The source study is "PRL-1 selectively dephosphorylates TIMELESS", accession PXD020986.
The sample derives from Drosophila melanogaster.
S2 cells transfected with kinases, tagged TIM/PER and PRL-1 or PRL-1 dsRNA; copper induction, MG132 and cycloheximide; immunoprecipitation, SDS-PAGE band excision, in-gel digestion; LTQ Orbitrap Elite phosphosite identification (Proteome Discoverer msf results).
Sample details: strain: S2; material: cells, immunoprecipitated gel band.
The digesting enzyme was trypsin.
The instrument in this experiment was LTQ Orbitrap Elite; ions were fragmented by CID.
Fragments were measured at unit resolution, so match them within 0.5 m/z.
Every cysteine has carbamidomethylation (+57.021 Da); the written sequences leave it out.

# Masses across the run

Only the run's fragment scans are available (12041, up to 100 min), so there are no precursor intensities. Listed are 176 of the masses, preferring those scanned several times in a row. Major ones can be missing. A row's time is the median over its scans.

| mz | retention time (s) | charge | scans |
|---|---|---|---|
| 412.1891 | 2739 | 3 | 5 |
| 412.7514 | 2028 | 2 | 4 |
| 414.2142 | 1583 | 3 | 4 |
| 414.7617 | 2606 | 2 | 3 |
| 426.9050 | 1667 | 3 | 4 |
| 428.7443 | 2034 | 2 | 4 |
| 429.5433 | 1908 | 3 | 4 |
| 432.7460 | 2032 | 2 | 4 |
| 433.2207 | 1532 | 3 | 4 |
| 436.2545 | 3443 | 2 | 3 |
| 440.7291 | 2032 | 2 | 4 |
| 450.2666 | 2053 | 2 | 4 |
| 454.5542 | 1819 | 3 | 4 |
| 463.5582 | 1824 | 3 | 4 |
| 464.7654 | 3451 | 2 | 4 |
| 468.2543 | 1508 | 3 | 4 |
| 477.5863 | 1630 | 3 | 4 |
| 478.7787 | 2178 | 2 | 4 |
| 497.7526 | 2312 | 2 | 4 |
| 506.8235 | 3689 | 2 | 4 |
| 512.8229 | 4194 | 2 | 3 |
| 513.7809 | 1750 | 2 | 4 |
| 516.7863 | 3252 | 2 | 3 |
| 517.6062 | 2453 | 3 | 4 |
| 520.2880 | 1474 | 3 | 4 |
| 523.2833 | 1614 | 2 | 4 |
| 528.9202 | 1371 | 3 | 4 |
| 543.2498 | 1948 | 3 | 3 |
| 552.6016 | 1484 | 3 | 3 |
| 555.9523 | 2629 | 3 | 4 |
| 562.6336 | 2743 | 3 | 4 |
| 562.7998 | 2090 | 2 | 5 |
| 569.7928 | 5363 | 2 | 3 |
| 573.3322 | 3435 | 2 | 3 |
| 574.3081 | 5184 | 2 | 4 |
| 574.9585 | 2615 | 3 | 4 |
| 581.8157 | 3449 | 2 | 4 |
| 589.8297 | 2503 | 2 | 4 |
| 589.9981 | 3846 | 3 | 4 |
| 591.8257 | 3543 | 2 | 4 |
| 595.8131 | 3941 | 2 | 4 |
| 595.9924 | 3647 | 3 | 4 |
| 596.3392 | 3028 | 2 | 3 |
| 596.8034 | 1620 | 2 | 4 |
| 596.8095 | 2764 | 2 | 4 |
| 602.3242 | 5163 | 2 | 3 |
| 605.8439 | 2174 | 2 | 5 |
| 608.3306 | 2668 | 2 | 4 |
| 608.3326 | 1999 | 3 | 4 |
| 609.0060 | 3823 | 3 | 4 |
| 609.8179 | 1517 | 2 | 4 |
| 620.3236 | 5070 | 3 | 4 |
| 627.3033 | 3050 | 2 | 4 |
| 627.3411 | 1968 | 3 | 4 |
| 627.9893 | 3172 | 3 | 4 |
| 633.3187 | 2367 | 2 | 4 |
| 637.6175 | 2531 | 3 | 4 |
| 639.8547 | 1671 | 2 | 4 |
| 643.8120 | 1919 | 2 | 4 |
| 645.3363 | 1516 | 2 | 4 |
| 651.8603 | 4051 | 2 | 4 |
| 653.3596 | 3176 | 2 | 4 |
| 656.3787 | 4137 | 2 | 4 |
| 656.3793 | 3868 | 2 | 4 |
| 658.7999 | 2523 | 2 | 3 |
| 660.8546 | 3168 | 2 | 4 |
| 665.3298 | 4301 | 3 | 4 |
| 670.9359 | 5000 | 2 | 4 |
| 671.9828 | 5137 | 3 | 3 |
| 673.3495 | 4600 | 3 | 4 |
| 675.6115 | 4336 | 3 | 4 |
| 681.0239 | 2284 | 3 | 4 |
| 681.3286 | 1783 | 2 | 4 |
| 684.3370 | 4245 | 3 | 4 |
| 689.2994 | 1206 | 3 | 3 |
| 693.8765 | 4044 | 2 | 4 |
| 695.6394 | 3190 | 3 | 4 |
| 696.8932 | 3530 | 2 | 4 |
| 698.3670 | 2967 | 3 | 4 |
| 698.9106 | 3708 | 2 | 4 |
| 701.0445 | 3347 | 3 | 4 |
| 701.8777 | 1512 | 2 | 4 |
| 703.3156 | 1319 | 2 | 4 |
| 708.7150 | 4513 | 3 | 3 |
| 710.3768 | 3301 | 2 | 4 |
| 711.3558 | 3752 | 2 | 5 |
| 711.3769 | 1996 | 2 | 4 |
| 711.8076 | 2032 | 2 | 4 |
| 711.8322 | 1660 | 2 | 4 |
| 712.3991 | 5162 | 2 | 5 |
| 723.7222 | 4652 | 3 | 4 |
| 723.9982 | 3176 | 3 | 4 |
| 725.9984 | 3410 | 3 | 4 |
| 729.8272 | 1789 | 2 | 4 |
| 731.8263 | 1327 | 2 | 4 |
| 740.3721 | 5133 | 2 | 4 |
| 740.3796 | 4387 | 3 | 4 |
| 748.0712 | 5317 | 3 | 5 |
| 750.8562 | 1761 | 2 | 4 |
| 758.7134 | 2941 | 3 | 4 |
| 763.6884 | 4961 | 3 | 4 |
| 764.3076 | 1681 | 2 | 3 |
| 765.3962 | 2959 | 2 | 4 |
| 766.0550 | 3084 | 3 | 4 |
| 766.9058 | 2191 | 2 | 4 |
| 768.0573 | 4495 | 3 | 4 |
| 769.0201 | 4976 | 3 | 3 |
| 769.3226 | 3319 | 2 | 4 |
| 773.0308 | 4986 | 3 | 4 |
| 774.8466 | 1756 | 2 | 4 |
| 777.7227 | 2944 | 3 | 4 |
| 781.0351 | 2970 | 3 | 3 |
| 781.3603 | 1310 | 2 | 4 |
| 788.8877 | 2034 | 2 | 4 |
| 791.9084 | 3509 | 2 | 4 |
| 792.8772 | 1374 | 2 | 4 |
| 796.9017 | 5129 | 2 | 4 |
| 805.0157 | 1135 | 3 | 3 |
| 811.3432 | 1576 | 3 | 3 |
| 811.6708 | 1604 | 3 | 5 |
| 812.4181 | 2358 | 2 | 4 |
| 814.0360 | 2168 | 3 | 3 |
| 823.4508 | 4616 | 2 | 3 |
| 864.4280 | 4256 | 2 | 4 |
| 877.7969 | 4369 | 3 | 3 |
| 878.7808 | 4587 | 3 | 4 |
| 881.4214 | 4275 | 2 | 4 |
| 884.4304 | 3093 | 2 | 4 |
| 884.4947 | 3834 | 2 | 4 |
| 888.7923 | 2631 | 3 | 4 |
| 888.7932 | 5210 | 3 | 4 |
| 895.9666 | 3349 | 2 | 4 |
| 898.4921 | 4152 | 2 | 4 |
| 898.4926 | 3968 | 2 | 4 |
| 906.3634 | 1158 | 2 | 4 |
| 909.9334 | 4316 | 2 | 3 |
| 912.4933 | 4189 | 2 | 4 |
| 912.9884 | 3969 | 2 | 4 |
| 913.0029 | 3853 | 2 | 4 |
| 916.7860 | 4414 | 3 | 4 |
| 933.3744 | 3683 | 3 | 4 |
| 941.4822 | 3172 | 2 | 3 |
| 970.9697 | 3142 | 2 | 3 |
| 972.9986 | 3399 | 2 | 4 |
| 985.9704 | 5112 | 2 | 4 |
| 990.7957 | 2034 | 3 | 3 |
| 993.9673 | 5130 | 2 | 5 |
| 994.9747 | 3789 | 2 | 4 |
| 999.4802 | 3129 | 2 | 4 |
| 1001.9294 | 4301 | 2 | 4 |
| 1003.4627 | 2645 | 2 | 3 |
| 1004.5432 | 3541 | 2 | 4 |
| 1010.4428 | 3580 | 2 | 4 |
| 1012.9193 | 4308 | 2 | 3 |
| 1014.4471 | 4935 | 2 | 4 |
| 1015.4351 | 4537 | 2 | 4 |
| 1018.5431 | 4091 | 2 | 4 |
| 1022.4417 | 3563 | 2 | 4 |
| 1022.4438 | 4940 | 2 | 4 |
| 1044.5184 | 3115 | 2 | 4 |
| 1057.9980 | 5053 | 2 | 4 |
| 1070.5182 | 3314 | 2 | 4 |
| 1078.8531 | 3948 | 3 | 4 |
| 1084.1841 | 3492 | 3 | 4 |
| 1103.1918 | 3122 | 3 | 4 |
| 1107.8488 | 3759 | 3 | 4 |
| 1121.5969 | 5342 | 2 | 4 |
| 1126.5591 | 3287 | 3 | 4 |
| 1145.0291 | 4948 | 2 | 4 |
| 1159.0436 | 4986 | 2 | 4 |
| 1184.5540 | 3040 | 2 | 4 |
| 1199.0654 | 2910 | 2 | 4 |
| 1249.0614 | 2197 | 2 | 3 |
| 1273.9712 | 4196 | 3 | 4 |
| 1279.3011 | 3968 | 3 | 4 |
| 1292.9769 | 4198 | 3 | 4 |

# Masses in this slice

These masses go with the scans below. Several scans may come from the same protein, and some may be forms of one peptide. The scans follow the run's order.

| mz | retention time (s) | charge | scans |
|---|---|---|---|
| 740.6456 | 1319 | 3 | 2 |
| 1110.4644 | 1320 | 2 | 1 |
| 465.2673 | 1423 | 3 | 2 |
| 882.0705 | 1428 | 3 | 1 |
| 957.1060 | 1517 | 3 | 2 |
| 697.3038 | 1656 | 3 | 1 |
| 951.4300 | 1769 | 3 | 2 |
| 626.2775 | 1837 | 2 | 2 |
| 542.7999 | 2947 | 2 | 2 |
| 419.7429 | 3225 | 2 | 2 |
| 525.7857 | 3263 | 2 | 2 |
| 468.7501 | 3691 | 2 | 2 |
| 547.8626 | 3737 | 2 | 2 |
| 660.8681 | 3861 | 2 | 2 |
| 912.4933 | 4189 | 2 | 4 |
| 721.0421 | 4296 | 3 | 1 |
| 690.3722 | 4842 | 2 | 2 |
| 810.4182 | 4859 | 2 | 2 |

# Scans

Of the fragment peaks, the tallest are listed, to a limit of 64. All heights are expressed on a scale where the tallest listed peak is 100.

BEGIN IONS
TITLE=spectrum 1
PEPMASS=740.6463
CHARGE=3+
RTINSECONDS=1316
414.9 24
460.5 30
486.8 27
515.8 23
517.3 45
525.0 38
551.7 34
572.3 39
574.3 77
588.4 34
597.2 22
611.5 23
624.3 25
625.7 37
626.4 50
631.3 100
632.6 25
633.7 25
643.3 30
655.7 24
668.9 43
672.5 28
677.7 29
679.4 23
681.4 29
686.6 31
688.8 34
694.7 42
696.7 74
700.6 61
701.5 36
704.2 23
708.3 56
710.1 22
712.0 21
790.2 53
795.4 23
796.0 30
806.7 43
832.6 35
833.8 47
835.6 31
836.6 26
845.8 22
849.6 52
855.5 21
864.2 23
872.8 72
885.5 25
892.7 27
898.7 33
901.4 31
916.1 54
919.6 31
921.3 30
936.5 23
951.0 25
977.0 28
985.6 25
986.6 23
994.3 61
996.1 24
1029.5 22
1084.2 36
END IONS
Fragment assignments:
mz,ion
517.3,y7+
574.3,y8+ +G
631.3,y9+ +G
832.6,y11+ +NS
919.6,y12+ +S
460.5,y12++
677.7,y16++
872.8,y19++ +FQN
916.1,y20++ +S
624.3,b6+
795.4,b15++
Peptide matches: {"SQSSSFQNSGYQSNSGGGGGGGGR": "90%"}
From: LD23647p (Dmel\CG5787, Q9VK59)

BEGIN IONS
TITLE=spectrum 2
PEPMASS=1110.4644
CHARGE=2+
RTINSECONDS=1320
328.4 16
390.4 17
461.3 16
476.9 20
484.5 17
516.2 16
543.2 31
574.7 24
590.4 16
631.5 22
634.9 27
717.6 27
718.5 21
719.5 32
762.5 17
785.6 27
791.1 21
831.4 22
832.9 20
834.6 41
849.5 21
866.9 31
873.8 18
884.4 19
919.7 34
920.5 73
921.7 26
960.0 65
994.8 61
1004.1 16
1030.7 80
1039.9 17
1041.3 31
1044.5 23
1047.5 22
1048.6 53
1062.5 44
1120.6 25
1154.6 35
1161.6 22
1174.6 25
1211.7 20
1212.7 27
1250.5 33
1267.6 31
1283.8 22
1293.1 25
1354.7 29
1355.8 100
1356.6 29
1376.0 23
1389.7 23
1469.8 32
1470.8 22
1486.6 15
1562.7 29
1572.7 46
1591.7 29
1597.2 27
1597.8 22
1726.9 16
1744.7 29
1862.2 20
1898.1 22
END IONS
Fragment assignments:
mz,ion
631.5,y9+
919.7,y12+ +SNS
1047.5,y13+ +Q
1267.6,y15+ +GY
1354.7,y16+ +S
390.4,b4+
1726.9,y19-NH3+
849.5,b8-NH3+
1283.8,b12-H2O+
1572.7,b15-NH3+
Peptide matches: {"SQSSSFQNSGYQSNSGGGGGGGGR": "90%"}
From: LD23647p (Dmel\CG5787, Q9VK59)

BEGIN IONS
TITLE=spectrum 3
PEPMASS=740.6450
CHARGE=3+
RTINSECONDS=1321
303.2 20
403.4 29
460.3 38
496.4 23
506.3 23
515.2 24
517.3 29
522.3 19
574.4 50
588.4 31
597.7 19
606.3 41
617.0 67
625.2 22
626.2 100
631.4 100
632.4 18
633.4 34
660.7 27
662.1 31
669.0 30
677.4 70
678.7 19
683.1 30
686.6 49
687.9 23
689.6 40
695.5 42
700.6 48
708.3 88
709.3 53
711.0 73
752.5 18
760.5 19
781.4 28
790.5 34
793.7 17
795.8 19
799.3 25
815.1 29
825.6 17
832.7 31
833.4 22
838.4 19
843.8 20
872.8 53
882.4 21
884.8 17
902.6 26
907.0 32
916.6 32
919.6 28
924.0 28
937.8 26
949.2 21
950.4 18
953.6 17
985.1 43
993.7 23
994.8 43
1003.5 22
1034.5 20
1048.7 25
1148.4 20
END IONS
Same precursor as scan 1 and at about the same time. The peaks in common include that scan's b15++, y7+, y8+, y9+, y12+ and y19++.
Fragment assignments:
mz,ion
403.4,y5+
517.3,y7+ +GG
574.4,y8+ +G
631.4,y9+ +G
919.6,y12+ +SNS
799.3,y18++
872.8,y19++ +F
303.2,b3+ +SQS
953.6,b9+
795.8,b15++
815.1,b16-H2O++
838.4,a8+
460.3,y6+ or y12++
632.4,y9+ isotope
Peptide matches: {"SQSSSFQNSGYQSNSGGGGGGGGR": "99%"}
From: LD23647p (Dmel\CG5787, Q9VK59)

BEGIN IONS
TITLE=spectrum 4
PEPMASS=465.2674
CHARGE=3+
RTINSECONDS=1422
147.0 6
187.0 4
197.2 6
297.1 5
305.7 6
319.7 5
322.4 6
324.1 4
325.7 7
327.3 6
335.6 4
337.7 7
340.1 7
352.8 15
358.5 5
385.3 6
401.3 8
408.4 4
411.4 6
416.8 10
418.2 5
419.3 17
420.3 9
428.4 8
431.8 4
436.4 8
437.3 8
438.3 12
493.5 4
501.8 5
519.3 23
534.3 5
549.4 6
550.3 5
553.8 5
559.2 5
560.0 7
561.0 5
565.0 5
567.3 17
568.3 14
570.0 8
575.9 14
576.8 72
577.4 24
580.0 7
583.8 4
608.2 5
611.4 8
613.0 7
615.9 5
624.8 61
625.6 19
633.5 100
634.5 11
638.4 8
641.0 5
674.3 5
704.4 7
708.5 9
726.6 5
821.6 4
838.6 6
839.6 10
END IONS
Fragment assignments:
mz,ion
611.4,y5+
838.6,y7+ +LN
576.8,y10++ +DAQ
633.5,y11++ +L
428.4,b4+
567.3,b10++
624.8,b11++ +N
437.3,y4-H2O+
438.3,y4-NH3+
416.8,b11+++ or y11-H2O+++
Peptide matches: {"KLDAQLNRPPNK": "99%"}
From: Serine-arginine repetitive matrix 2/3/4, isoform F (Srrm234, A8JNI2)

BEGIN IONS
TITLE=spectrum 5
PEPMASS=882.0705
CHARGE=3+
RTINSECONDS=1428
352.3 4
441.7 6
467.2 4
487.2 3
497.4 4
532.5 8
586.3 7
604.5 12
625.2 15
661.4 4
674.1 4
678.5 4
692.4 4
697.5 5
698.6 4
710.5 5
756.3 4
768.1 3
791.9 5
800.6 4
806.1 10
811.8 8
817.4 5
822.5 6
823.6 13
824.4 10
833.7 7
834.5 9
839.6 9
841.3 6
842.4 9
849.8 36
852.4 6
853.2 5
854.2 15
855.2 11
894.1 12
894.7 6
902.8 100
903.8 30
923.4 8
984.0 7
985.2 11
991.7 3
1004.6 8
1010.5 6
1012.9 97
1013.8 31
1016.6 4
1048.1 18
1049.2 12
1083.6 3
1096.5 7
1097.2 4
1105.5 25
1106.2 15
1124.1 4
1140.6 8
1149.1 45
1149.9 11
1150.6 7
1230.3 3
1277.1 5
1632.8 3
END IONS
Fragment assignments:
mz,ion
497.4,y4+
625.2,y5+ +Q
697.5,y11++
854.2,y14++ +GQQ
902.8,y15++ +P
984.0,y16++ +Y
1012.9,y17++ +G
1048.1,y18++ +A
1230.3,y21++ +YSN
839.6,y22+++ +G
841.3,b9+
1010.5,b19++
352.3,y3-NH3+
1632.8,y13-NH3+
661.4,b8-NH3+
Peptide matches: {"GAGYSNAGYPGQQQQQQQQQQHGR": "90%"}
From: Uncharacterized protein CG7065 (CG7065, Q7YZA2)

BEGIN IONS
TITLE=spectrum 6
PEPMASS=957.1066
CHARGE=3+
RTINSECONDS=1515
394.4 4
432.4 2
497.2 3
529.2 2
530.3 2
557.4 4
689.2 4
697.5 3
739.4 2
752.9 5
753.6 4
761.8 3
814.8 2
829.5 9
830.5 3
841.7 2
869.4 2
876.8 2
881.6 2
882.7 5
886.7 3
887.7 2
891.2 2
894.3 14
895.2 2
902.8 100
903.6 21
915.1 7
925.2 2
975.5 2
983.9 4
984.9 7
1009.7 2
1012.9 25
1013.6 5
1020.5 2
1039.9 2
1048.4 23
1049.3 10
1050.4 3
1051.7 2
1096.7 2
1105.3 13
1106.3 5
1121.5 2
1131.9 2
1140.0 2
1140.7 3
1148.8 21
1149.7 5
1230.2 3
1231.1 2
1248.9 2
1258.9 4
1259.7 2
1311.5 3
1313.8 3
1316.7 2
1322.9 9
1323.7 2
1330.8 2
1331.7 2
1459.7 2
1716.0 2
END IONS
Compared with scan 5, the neutral mass is about 225.11 Da heavier. The peaks in common include scan 5's y4+, y11++, y15++, y17++, y18++ and y21++.
Fragment assignments:
mz,ion
497.2,y4+
753.6,y6+ +QQ
881.6,y7+ +Q
697.5,y11++
902.8,y15++
1012.9,y17++ +GY
1048.4,y18++ +A
1105.3,y19++ +N
1148.8,y20++ +S
1230.2,y21++ +Y
1258.9,y22++ +G
1322.9,y24++ +GA
894.3,y15-NH3++
1313.8,y24-H2O++
394.4,b5-NH3+
557.4,b6-NH3+
829.5,b9-NH3+
1331.7,b14-NH3+
830.5,b9-NH3+ isotope
Peptide matches: {"QPGAGYSNAGYPGQQQQQQQQQQHGR": "99%"}
From: Uncharacterized protein CG7065 (CG7065, Q7YZA2)

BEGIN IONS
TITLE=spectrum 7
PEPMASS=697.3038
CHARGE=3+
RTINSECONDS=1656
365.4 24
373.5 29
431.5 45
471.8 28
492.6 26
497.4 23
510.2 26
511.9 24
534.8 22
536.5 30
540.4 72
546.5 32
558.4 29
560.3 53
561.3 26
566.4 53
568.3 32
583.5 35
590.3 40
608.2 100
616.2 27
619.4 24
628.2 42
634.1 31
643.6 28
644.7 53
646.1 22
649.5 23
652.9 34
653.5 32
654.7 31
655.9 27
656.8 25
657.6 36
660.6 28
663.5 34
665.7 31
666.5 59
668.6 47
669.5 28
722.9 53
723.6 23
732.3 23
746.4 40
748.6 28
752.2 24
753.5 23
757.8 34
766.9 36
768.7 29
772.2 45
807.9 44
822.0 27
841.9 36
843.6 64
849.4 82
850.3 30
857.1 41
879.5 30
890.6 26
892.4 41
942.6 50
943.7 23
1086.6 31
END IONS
Fragment assignments:
mz,ion
431.5,y4+
560.3,y5+ +E
746.4,y6+ +W
890.6,y8+ +SG
652.9,y14++
766.9,y18++
373.5,b6+
558.4,b9+ +GGA
942.6,b15+
471.8,b15++
1086.6,b17+ +GS
644.7,b20++ +GGS
561.3,y5+ isotope
943.7,b15+ isotope
Peptide matches: {"SGGGGGGGAGGGGGVGSGGSGWEAGQR": "90%"}
From: LD23647p (Dmel\CG5787, Q9VK59)

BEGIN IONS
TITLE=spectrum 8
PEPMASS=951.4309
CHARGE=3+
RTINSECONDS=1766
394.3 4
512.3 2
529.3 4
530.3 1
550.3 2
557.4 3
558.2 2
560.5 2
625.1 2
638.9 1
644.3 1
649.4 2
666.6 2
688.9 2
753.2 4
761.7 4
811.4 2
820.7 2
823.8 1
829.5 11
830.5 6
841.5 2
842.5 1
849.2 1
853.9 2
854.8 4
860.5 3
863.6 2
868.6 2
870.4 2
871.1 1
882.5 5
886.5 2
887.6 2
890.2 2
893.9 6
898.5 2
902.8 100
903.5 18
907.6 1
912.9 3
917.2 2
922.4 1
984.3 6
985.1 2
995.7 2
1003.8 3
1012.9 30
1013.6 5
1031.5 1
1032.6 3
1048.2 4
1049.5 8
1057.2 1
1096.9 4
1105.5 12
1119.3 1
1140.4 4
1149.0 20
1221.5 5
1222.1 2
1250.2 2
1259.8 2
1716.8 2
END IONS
Against scan 6, this peptide measures about 17.03 Da lighter. The peaks in common include that scan's y15++, y17++, y18++ and y20++.
Fragment assignments:
mz,ion
761.7,y12++
902.8,y15++ +PGQ
984.3,y16++ +Y
1012.9,y17++ +G
1048.2,y18++ +A
1149.0,y20++ +SN
882.5,y24+++
394.3,b5+
557.4,b6+ +Y
829.5,b9+ +SNA
1049.5,b11+ +GY
666.6,b14++ +PGQ
1003.8,y17-H2O++
811.4,b9-H2O+
1032.6,b11-NH3+
529.3,a6+
1105.5,y19++ or b21-H2O++
830.5,b9+ isotope
Peptide matches: {"(pyro)-QPGAGYSNAGYPGQQQQQQQQQQHGR": "90%"}
From: Uncharacterized protein CG7065 (CG7065, Q7YZA2)

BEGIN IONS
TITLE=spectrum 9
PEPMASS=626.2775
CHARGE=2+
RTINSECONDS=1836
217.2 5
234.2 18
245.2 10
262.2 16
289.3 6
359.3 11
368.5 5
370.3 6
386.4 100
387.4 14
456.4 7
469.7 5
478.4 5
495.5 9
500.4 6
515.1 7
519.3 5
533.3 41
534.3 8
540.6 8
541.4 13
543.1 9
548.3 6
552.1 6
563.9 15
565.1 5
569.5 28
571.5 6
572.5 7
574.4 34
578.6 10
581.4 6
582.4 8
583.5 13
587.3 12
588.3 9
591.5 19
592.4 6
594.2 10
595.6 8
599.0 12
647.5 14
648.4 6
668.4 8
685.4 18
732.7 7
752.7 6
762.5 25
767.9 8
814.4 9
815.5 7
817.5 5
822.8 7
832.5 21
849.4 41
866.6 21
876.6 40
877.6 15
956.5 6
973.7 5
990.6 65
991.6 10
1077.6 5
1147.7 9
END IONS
Fragment assignments:
mz,ion
289.3,y2+ +NR
386.4,y3+ +P
533.3,y4+ +F
647.5,y5+ +N
762.5,y6+ +D
876.6,y7+ +N
990.6,y8+ +N
569.5,y9++ +F
262.2,b2+ +NF
866.6,b7+
1077.6,b9+ +PN
245.2,b2-NH3+
359.3,b3-NH3+
587.3,b5-H2O+
849.4,b7-NH3+
234.2,a2+
387.4,y3+ isotope
534.3,y4+ isotope
648.4,y5+ isotope
877.6,y7+ isotope
991.6,y8+ isotope
Peptide matches: {"NFNNDNFPNR": "99%"}
From: LD23647p (Dmel\CG5787, Q9VK59)

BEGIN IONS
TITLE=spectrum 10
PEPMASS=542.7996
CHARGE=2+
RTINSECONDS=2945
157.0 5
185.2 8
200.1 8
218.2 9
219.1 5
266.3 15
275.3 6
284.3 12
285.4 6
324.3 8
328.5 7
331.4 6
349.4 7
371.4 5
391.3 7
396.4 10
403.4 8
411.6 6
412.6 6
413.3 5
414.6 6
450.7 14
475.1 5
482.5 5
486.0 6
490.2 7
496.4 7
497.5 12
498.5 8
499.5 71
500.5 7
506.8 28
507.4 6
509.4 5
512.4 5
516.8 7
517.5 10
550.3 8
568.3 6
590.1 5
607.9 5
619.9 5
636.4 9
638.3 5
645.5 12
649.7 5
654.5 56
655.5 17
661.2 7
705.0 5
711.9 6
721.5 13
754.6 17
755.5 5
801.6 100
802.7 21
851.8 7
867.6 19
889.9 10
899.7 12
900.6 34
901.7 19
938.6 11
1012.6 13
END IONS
Fragment assignments:
mz,ion
218.2,y2+ +AK
331.4,y3+ +L
517.5,y4+ +W
654.5,y5+ +H
801.6,y6+ +F
900.6,y7+ +V
499.5,y8++ +P
185.2,b2+ +SP
284.3,b3+ +V
568.3,b5+ +FH
754.6,b6+ +W
867.6,b7+ +L
938.6,b8+ +A
266.3,b3-H2O+
413.3,b4-H2O+
550.3,b5-H2O+
403.4,a4+
655.5,y5+ isotope
755.5,b6+ isotope
802.7,y6+ isotope
901.7,y7+ isotope
Peptide matches: {"SPVFHWLAK": "99%"}
From: IP16222p1 (CG5792-RD, G4LU74)

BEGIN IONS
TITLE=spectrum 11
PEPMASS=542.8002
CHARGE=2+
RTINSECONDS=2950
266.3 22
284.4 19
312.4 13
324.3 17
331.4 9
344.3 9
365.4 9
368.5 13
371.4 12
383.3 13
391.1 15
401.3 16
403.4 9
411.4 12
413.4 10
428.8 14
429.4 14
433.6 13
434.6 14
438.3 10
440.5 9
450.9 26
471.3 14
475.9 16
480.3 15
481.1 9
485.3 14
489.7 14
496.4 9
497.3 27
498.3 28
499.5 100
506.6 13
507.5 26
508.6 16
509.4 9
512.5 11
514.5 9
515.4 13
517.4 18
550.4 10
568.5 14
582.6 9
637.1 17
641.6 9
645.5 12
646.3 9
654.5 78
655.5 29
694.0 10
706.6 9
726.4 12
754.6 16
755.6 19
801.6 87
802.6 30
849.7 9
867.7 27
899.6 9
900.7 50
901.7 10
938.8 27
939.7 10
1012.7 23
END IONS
The same precursor as scan 10 and at about the same time. Recurring here: that scan's b7+, b8+, y3+, y4+, y5+, y6+, y7+ and y8++.
Fragment assignments:
mz,ion
331.4,y3+ +LAK
517.4,y4+ +W
654.5,y5+ +H
801.6,y6+ +F
900.7,y7+ +V
499.5,y8++ +P
284.4,b3+ +SPV
568.5,b5+ +FH
754.6,b6+ +W
867.7,b7+ +L
938.8,b8+ +A
266.3,b3-H2O+
413.4,b4-H2O+
550.4,b5-H2O+
655.5,y5+ isotope
802.6,y6+ isotope
901.7,y7+ isotope
939.7,b8+ isotope
Peptide matches: {"SPVFHWLAK": "99%"}
From: IP16222p1 (CG5792-RD, G4LU74)

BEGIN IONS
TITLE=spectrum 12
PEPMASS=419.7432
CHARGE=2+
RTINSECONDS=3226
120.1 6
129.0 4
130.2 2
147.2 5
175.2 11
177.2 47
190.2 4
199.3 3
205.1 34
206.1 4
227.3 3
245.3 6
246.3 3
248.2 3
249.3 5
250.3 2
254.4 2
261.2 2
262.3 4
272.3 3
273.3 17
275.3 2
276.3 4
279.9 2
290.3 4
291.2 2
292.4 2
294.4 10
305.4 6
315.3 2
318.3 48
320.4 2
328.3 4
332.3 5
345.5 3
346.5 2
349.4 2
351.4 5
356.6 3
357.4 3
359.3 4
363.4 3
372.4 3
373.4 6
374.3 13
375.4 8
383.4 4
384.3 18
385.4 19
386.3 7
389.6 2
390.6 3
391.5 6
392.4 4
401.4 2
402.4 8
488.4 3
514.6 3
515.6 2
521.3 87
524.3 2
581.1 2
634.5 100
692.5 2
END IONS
Fragment assignments:
mz,ion
147.2,y1+ +K
294.4,y2+ +F
521.3,y5+ +IGG
634.5,y6+ +L
205.1,b2+ +GF
318.3,b3+ +L
488.4,b5+ +IG
692.5,b7+ +GF
276.3,y2-H2O+
177.2,a2+
290.3,a3+
120.1,imm. F
Peptide matches: {"GFLIGGFK": "75%"}
From: LD23647p (Dmel\CG5787, Q9VK59), if the peptide is right

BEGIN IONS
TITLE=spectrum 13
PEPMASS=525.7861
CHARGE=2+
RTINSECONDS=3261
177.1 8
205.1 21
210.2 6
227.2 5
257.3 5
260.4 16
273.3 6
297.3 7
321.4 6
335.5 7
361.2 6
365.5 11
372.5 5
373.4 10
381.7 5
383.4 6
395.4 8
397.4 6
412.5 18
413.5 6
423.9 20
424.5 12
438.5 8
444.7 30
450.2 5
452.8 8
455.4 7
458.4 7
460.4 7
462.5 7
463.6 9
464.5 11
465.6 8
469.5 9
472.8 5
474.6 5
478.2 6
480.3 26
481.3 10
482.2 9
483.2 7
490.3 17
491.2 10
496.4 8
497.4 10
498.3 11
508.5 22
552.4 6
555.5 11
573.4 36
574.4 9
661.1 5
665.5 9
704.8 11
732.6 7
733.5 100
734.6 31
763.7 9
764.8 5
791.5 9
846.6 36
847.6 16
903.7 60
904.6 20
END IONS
Fragment assignments:
mz,ion
260.4,y2+ +LK
373.4,y3+ +L
573.4,y5+ +EA
733.5,y6+ +C
846.6,y7+ +L
423.9,y7++
903.7,y8+ +G
205.1,b2+ +FG
478.2,b4+ +LC
791.5,b7+ +EAL
555.5,y5-H2O+
460.4,b4-H2O+
177.1,a2+
574.4,y5+ isotope
734.6,y6+ isotope
847.6,y7+ isotope
Peptide matches: {"FGLCEALLK": "99%"}
From: THO complex subunit 2 (tho2, E2QCS8)

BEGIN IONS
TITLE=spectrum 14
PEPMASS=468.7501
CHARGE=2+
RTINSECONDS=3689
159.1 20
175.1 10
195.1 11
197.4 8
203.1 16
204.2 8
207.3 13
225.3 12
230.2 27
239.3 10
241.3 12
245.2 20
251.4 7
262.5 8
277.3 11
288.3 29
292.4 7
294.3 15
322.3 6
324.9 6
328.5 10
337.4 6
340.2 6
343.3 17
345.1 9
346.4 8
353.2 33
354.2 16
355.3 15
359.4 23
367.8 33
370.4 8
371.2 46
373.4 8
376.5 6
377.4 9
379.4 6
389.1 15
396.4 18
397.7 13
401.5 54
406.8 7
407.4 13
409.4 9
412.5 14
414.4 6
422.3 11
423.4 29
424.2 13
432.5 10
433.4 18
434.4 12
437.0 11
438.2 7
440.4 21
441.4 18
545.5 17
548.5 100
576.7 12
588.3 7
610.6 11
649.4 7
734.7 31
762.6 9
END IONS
Fragment assignments:
mz,ion
288.3,y2+ +LR
401.5,y3+ +L
548.5,y4+ +F
734.7,y5+ +W
367.8,y5++
203.1,b2+ +DS
389.1,b3+ +W
649.4,b5+ +FL
762.6,b6+ +L
371.2,b3-H2O+
175.1,a2+ or y1+
159.1,imm. W
Peptide matches: {"DSWFLLR": "75%"}
From: THO complex subunit 2 (tho2, E2QCS8), if the peptide is right

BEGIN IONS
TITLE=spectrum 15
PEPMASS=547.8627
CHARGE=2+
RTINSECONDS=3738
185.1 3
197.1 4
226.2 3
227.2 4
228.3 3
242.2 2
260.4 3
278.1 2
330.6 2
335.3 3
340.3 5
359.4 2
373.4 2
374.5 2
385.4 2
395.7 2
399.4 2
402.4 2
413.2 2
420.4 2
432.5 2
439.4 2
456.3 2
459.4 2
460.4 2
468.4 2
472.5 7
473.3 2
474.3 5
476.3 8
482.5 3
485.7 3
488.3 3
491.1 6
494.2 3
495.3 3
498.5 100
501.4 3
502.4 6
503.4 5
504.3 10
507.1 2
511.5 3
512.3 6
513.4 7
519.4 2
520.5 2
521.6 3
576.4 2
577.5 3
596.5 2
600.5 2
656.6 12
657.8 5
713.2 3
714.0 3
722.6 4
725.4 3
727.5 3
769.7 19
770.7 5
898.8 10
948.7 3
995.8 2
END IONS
Fragment assignments:
mz,ion
260.4,y2+ +IK
373.4,y3+ +I
472.5,y4+ +V
656.6,y6+ +AL
769.7,y7+ +I
898.8,y8+ +E
995.8,y9+ +P
498.5,y9++
439.4,b4+
722.6,b7+ +ALV
948.7,b9+ +II
473.3,y4+ isotope
770.7,y7+ isotope
Peptide matches: {"VPEIALVIIK": "99%"}
From: 5'-3' exoribonuclease 1 (pcm, Q9XZU2)

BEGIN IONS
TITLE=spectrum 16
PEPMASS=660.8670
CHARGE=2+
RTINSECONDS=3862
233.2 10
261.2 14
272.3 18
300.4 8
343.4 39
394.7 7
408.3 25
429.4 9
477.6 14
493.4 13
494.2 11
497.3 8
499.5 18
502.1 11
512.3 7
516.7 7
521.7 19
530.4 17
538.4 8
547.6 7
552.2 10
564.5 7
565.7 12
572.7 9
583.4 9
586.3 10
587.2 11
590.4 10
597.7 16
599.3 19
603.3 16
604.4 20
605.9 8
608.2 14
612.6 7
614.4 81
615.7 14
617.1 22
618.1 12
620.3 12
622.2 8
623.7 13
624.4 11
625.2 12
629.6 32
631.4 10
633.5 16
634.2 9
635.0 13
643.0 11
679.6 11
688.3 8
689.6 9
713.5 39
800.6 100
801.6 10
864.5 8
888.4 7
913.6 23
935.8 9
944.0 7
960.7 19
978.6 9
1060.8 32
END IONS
Fragment assignments:
mz,ion
272.3,y2+ +PR
343.4,y3+ +A
499.5,y5+ +GV
614.4,y6+ +D
713.5,y7+ +V
800.6,y8+ +S
913.6,y9+ +L
1060.8,y10+ +F
261.2,b2+ +LF
408.3,b3+ +F
978.6,b9+
590.4,b5-H2O+
689.6,b6-H2O+
960.7,b9-H2O+
233.2,a2+
493.4,a4+
801.6,y8+ isotope
Peptide matches: {"LFFLSVDGVAPR": "99%"}
From: 5'-3' exoribonuclease 1 (pcm, Q9XZU2)

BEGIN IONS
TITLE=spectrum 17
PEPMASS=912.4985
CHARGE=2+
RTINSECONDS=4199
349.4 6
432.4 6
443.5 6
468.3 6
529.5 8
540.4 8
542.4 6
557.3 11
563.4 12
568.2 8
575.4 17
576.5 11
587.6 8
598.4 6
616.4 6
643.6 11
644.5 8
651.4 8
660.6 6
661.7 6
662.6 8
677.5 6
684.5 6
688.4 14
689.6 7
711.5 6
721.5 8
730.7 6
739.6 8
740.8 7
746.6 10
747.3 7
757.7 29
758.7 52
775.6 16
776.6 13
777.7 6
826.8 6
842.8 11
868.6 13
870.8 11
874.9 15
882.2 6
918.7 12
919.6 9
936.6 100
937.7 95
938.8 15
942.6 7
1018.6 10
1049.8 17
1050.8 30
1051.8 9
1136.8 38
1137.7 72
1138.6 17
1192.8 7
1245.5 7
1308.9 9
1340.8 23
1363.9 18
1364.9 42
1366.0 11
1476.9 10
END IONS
Fragment assignments:
mz,ion
563.4,y5+
936.6,y8+ +PYI
1049.8,y9+ +L
1136.8,y10+ +S
1363.9,y13+ +GGI
1476.9,y14+ +I
575.4,b6+
688.4,b7+ +I
775.6,b8+ +S
432.4,y4-NH3+
918.7,y8-H2O+
443.5,b4-H2O+
557.3,b6-H2O+
660.6,a7+
689.6,b7+ isotope
919.6,y8-H2O+ isotope
Peptide matches: {"SFIIGGISLPYINSNTK": "99%"}
From: IP16222p1 (CG5792-RD, G4LU74)

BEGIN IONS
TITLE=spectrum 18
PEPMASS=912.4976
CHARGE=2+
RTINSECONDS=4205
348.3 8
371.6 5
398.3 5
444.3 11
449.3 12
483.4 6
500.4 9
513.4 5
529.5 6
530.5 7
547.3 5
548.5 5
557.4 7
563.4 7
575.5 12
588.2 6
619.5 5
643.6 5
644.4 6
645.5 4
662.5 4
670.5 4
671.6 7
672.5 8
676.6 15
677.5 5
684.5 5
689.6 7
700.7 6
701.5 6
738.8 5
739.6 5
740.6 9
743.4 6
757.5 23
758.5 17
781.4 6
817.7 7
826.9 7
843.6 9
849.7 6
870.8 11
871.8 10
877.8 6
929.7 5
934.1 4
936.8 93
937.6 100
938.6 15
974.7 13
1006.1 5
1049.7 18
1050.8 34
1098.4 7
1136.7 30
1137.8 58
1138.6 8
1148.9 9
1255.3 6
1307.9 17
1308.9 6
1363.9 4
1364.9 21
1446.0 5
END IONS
Same precursor as scan 17 and at about the same time. Recurring here: that scan's b6+, y5+, y8+, y9+, y10+ and y13+.
Fragment assignments:
mz,ion
449.3,y4+
563.4,y5+ +N
676.6,y6+ +I
936.8,y8+ +PY
1049.7,y9+ +L
1136.7,y10+ +S
1363.9,y13+ +GGI
348.3,b3+ +SFI
575.5,b6+ +IGG
1148.9,b11+
500.4,b5-H2O+
557.4,b6-H2O+
670.5,b7-H2O+
757.5,b8-H2O+
870.8,b9-H2O+
1446.0,b14-NH3+
677.5,y6+ isotope
Peptide matches: {"SFIIGGISLPYINSNTK": "99%"}
From: IP16222p1 (CG5792-RD, G4LU74)

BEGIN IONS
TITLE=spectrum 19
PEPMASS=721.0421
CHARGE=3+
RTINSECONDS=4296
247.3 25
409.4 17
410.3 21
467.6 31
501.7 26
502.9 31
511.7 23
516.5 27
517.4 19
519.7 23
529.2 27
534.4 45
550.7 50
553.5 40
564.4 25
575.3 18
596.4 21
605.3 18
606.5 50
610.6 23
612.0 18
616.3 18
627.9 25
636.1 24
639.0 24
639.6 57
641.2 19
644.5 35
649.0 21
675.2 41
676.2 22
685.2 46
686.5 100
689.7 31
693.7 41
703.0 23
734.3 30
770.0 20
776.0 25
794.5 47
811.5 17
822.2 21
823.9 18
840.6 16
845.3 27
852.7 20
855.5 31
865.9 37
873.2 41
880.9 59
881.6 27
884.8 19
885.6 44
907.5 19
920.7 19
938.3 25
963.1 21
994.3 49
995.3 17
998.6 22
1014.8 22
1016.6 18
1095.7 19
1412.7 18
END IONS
Fragment assignments:
mz,ion
516.5,y4+
644.5,y5+ +Q
885.6,y7+ +QL
1014.8,y8+ +E
564.4,y9++ +L
575.3,b5+
639.0,b11++
703.0,b12++ +Q
880.9,b15++ +LQD
994.3,b17++ +LI
1016.6,b9-H2O+
Peptide matches: {"FLNSLSDEQLEQLQDLIR": "90%"}
From: IP16222p1 (CG5792-RD, G4LU74)

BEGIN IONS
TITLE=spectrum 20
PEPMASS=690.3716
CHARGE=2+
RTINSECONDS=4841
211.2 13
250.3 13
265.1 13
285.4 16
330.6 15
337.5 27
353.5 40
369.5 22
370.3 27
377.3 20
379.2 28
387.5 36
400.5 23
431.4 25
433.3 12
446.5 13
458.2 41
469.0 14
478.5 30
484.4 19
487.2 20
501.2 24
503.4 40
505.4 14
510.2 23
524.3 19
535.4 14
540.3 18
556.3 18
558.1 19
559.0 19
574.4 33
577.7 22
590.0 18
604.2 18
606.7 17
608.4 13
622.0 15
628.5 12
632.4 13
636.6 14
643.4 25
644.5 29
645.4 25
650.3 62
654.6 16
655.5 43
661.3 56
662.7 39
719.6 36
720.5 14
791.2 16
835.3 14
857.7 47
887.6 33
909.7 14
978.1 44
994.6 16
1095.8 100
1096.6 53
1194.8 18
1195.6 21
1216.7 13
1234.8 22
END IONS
Fragment assignments:
mz,ion
446.5,y4+
719.6,y6+ +LC
994.6,y8+ +QF
1095.8,y9+ +T
1194.8,y10+ +V
285.4,b3+ +NAV
661.3,b6+ +TQF
643.4,b6-H2O+
1216.7,b11-NH3+
720.5,y6+ isotope
1096.6,y9+ isotope
Peptide matches: {"NAVTQFLCSVLK": "98%"}
From: C11.1, isoform A (c11.1, Q9W350)

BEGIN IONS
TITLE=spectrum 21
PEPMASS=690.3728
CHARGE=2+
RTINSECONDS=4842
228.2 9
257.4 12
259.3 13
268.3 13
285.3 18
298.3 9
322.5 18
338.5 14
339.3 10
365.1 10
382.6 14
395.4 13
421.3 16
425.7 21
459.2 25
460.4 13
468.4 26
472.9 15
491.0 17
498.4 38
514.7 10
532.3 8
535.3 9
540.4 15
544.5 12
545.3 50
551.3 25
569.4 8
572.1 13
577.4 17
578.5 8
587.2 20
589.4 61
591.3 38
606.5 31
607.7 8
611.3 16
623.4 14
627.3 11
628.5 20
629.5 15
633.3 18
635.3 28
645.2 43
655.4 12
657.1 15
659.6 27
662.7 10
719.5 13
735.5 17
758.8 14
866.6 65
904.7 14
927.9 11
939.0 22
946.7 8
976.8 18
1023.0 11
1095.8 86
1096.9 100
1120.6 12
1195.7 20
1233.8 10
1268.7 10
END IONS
The same precursor as scan 20 and at about the same time. Recurring here: that scan's b3+, y6+ and y9+.
Fragment assignments:
mz,ion
606.5,y5+
719.5,y6+ +L
866.6,y7+ +F
1095.8,y9+ +TQ
285.3,b3+ +NAV
1120.6,b10+
1233.8,b11+ +L
268.3,b3-NH3+
257.4,a3+
Peptide matches: {"NAVTQFLCSVLK": "90%"}
From: C11.1, isoform A (c11.1, Q9W350)

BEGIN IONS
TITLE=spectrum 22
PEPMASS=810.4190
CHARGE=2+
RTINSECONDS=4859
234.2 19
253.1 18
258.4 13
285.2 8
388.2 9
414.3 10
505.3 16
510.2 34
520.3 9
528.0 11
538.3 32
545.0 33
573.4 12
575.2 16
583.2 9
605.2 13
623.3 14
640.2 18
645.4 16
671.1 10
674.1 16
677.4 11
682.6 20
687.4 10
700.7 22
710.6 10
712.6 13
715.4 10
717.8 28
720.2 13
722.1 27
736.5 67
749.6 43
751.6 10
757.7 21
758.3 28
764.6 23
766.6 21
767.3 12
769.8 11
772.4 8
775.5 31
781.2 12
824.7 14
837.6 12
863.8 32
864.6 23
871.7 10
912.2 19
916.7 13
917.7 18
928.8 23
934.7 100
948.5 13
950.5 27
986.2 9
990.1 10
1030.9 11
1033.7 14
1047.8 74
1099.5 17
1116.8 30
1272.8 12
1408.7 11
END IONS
Fragment assignments:
mz,ion
234.2,y2+ +SK
505.3,y5+ +GTL
749.6,y7+ +LM
863.8,y8+ +N
934.7,y9+ +A
1047.8,y10+ +I
573.4,b5+
757.7,b7+ +IA
871.7,b8+ +N
916.7,y9-H2O+
917.7,y9-NH3+
Peptide matches: {"DTENIIANLMGTLSK": "90%"}
From: Uncharacterized protein CG7065 (CG7065, Q7YZA2)

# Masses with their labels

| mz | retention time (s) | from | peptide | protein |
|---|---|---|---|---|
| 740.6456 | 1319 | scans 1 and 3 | SQSSSFQNSGYQSNSGGGGGGGGR | LD23647p (Q9VK59) |
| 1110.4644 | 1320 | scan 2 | SQSSSFQNSGYQSNSGGGGGGGGR | LD23647p (Q9VK59) |
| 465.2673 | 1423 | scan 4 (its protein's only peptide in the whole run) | KLDAQLNRPPNK | Srrm234 (rests on one peptide) |
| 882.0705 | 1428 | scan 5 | GAGYSNAGYPGQQQQQQQQQQHGR | CG7065 |
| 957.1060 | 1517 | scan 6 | QPGAGYSNAGYPGQQQQQQQQQQHGR | CG7065 |
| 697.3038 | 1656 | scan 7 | SGGGGGGGAGGGGGVGSGGSGWEAGQR | LD23647p (Q9VK59) |
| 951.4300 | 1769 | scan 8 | (pyro)-QPGAGYSNAGYPGQQQQQQQQQQHGR | CG7065 |
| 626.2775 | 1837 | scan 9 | NFNNDNFPNR | LD23647p (Q9VK59) |
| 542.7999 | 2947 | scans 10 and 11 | SPVFHWLAK | IP16222p1 (G4LU74) |
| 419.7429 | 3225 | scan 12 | GFLIGGFK (uncertain) | LD23647p (Q9VK59), if the peptide is right |
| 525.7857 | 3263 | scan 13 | FGLCEALLK | tho2 |
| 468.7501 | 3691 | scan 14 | DSWFLLR (uncertain) | tho2, if the peptide is right |
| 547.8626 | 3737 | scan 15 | VPEIALVIIK | pcm |
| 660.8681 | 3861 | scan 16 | LFFLSVDGVAPR | pcm |
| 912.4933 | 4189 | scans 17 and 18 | SFIIGGISLPYINSNTK | IP16222p1 (G4LU74) |
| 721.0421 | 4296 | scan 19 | FLNSLSDEQLEQLQDLIR | IP16222p1 (G4LU74) |
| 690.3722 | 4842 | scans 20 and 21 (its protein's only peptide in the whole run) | NAVTQFLCSVLK | c11.1 (rests on one peptide) |
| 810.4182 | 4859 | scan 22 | DTENIIANLMGTLSK | CG7065 |

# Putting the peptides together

- Scans 1, 2, 3, 7 and 9: 3 peptides of LD23647p (Dmel\CG5787, Q9VK59). These scans cover residues 249-258 and 402-452 of its 950 residues. Scan 12 may belong here too.
- Scans 5, 6, 8 and 22: 3 peptides of Uncharacterized protein CG7065 (CG7065, Q7YZA2). These scans cover residues 1047-1061 and 1105-1130 of its 1231 residues.
- Scans 10, 11, 17, 18 and 19: 3 peptides of IP16222p1 (CG5792-RD, G4LU74). These scans cover residues 841-857, 1024-1041 and 1089-1097 of its 1123 residues.
- Scans 15 and 16: 2 peptides of 5'-3' exoribonuclease 1 (pcm, Q9XZU2). These scans cover residues 80-91 and 1131-1140 of its 1613 residues.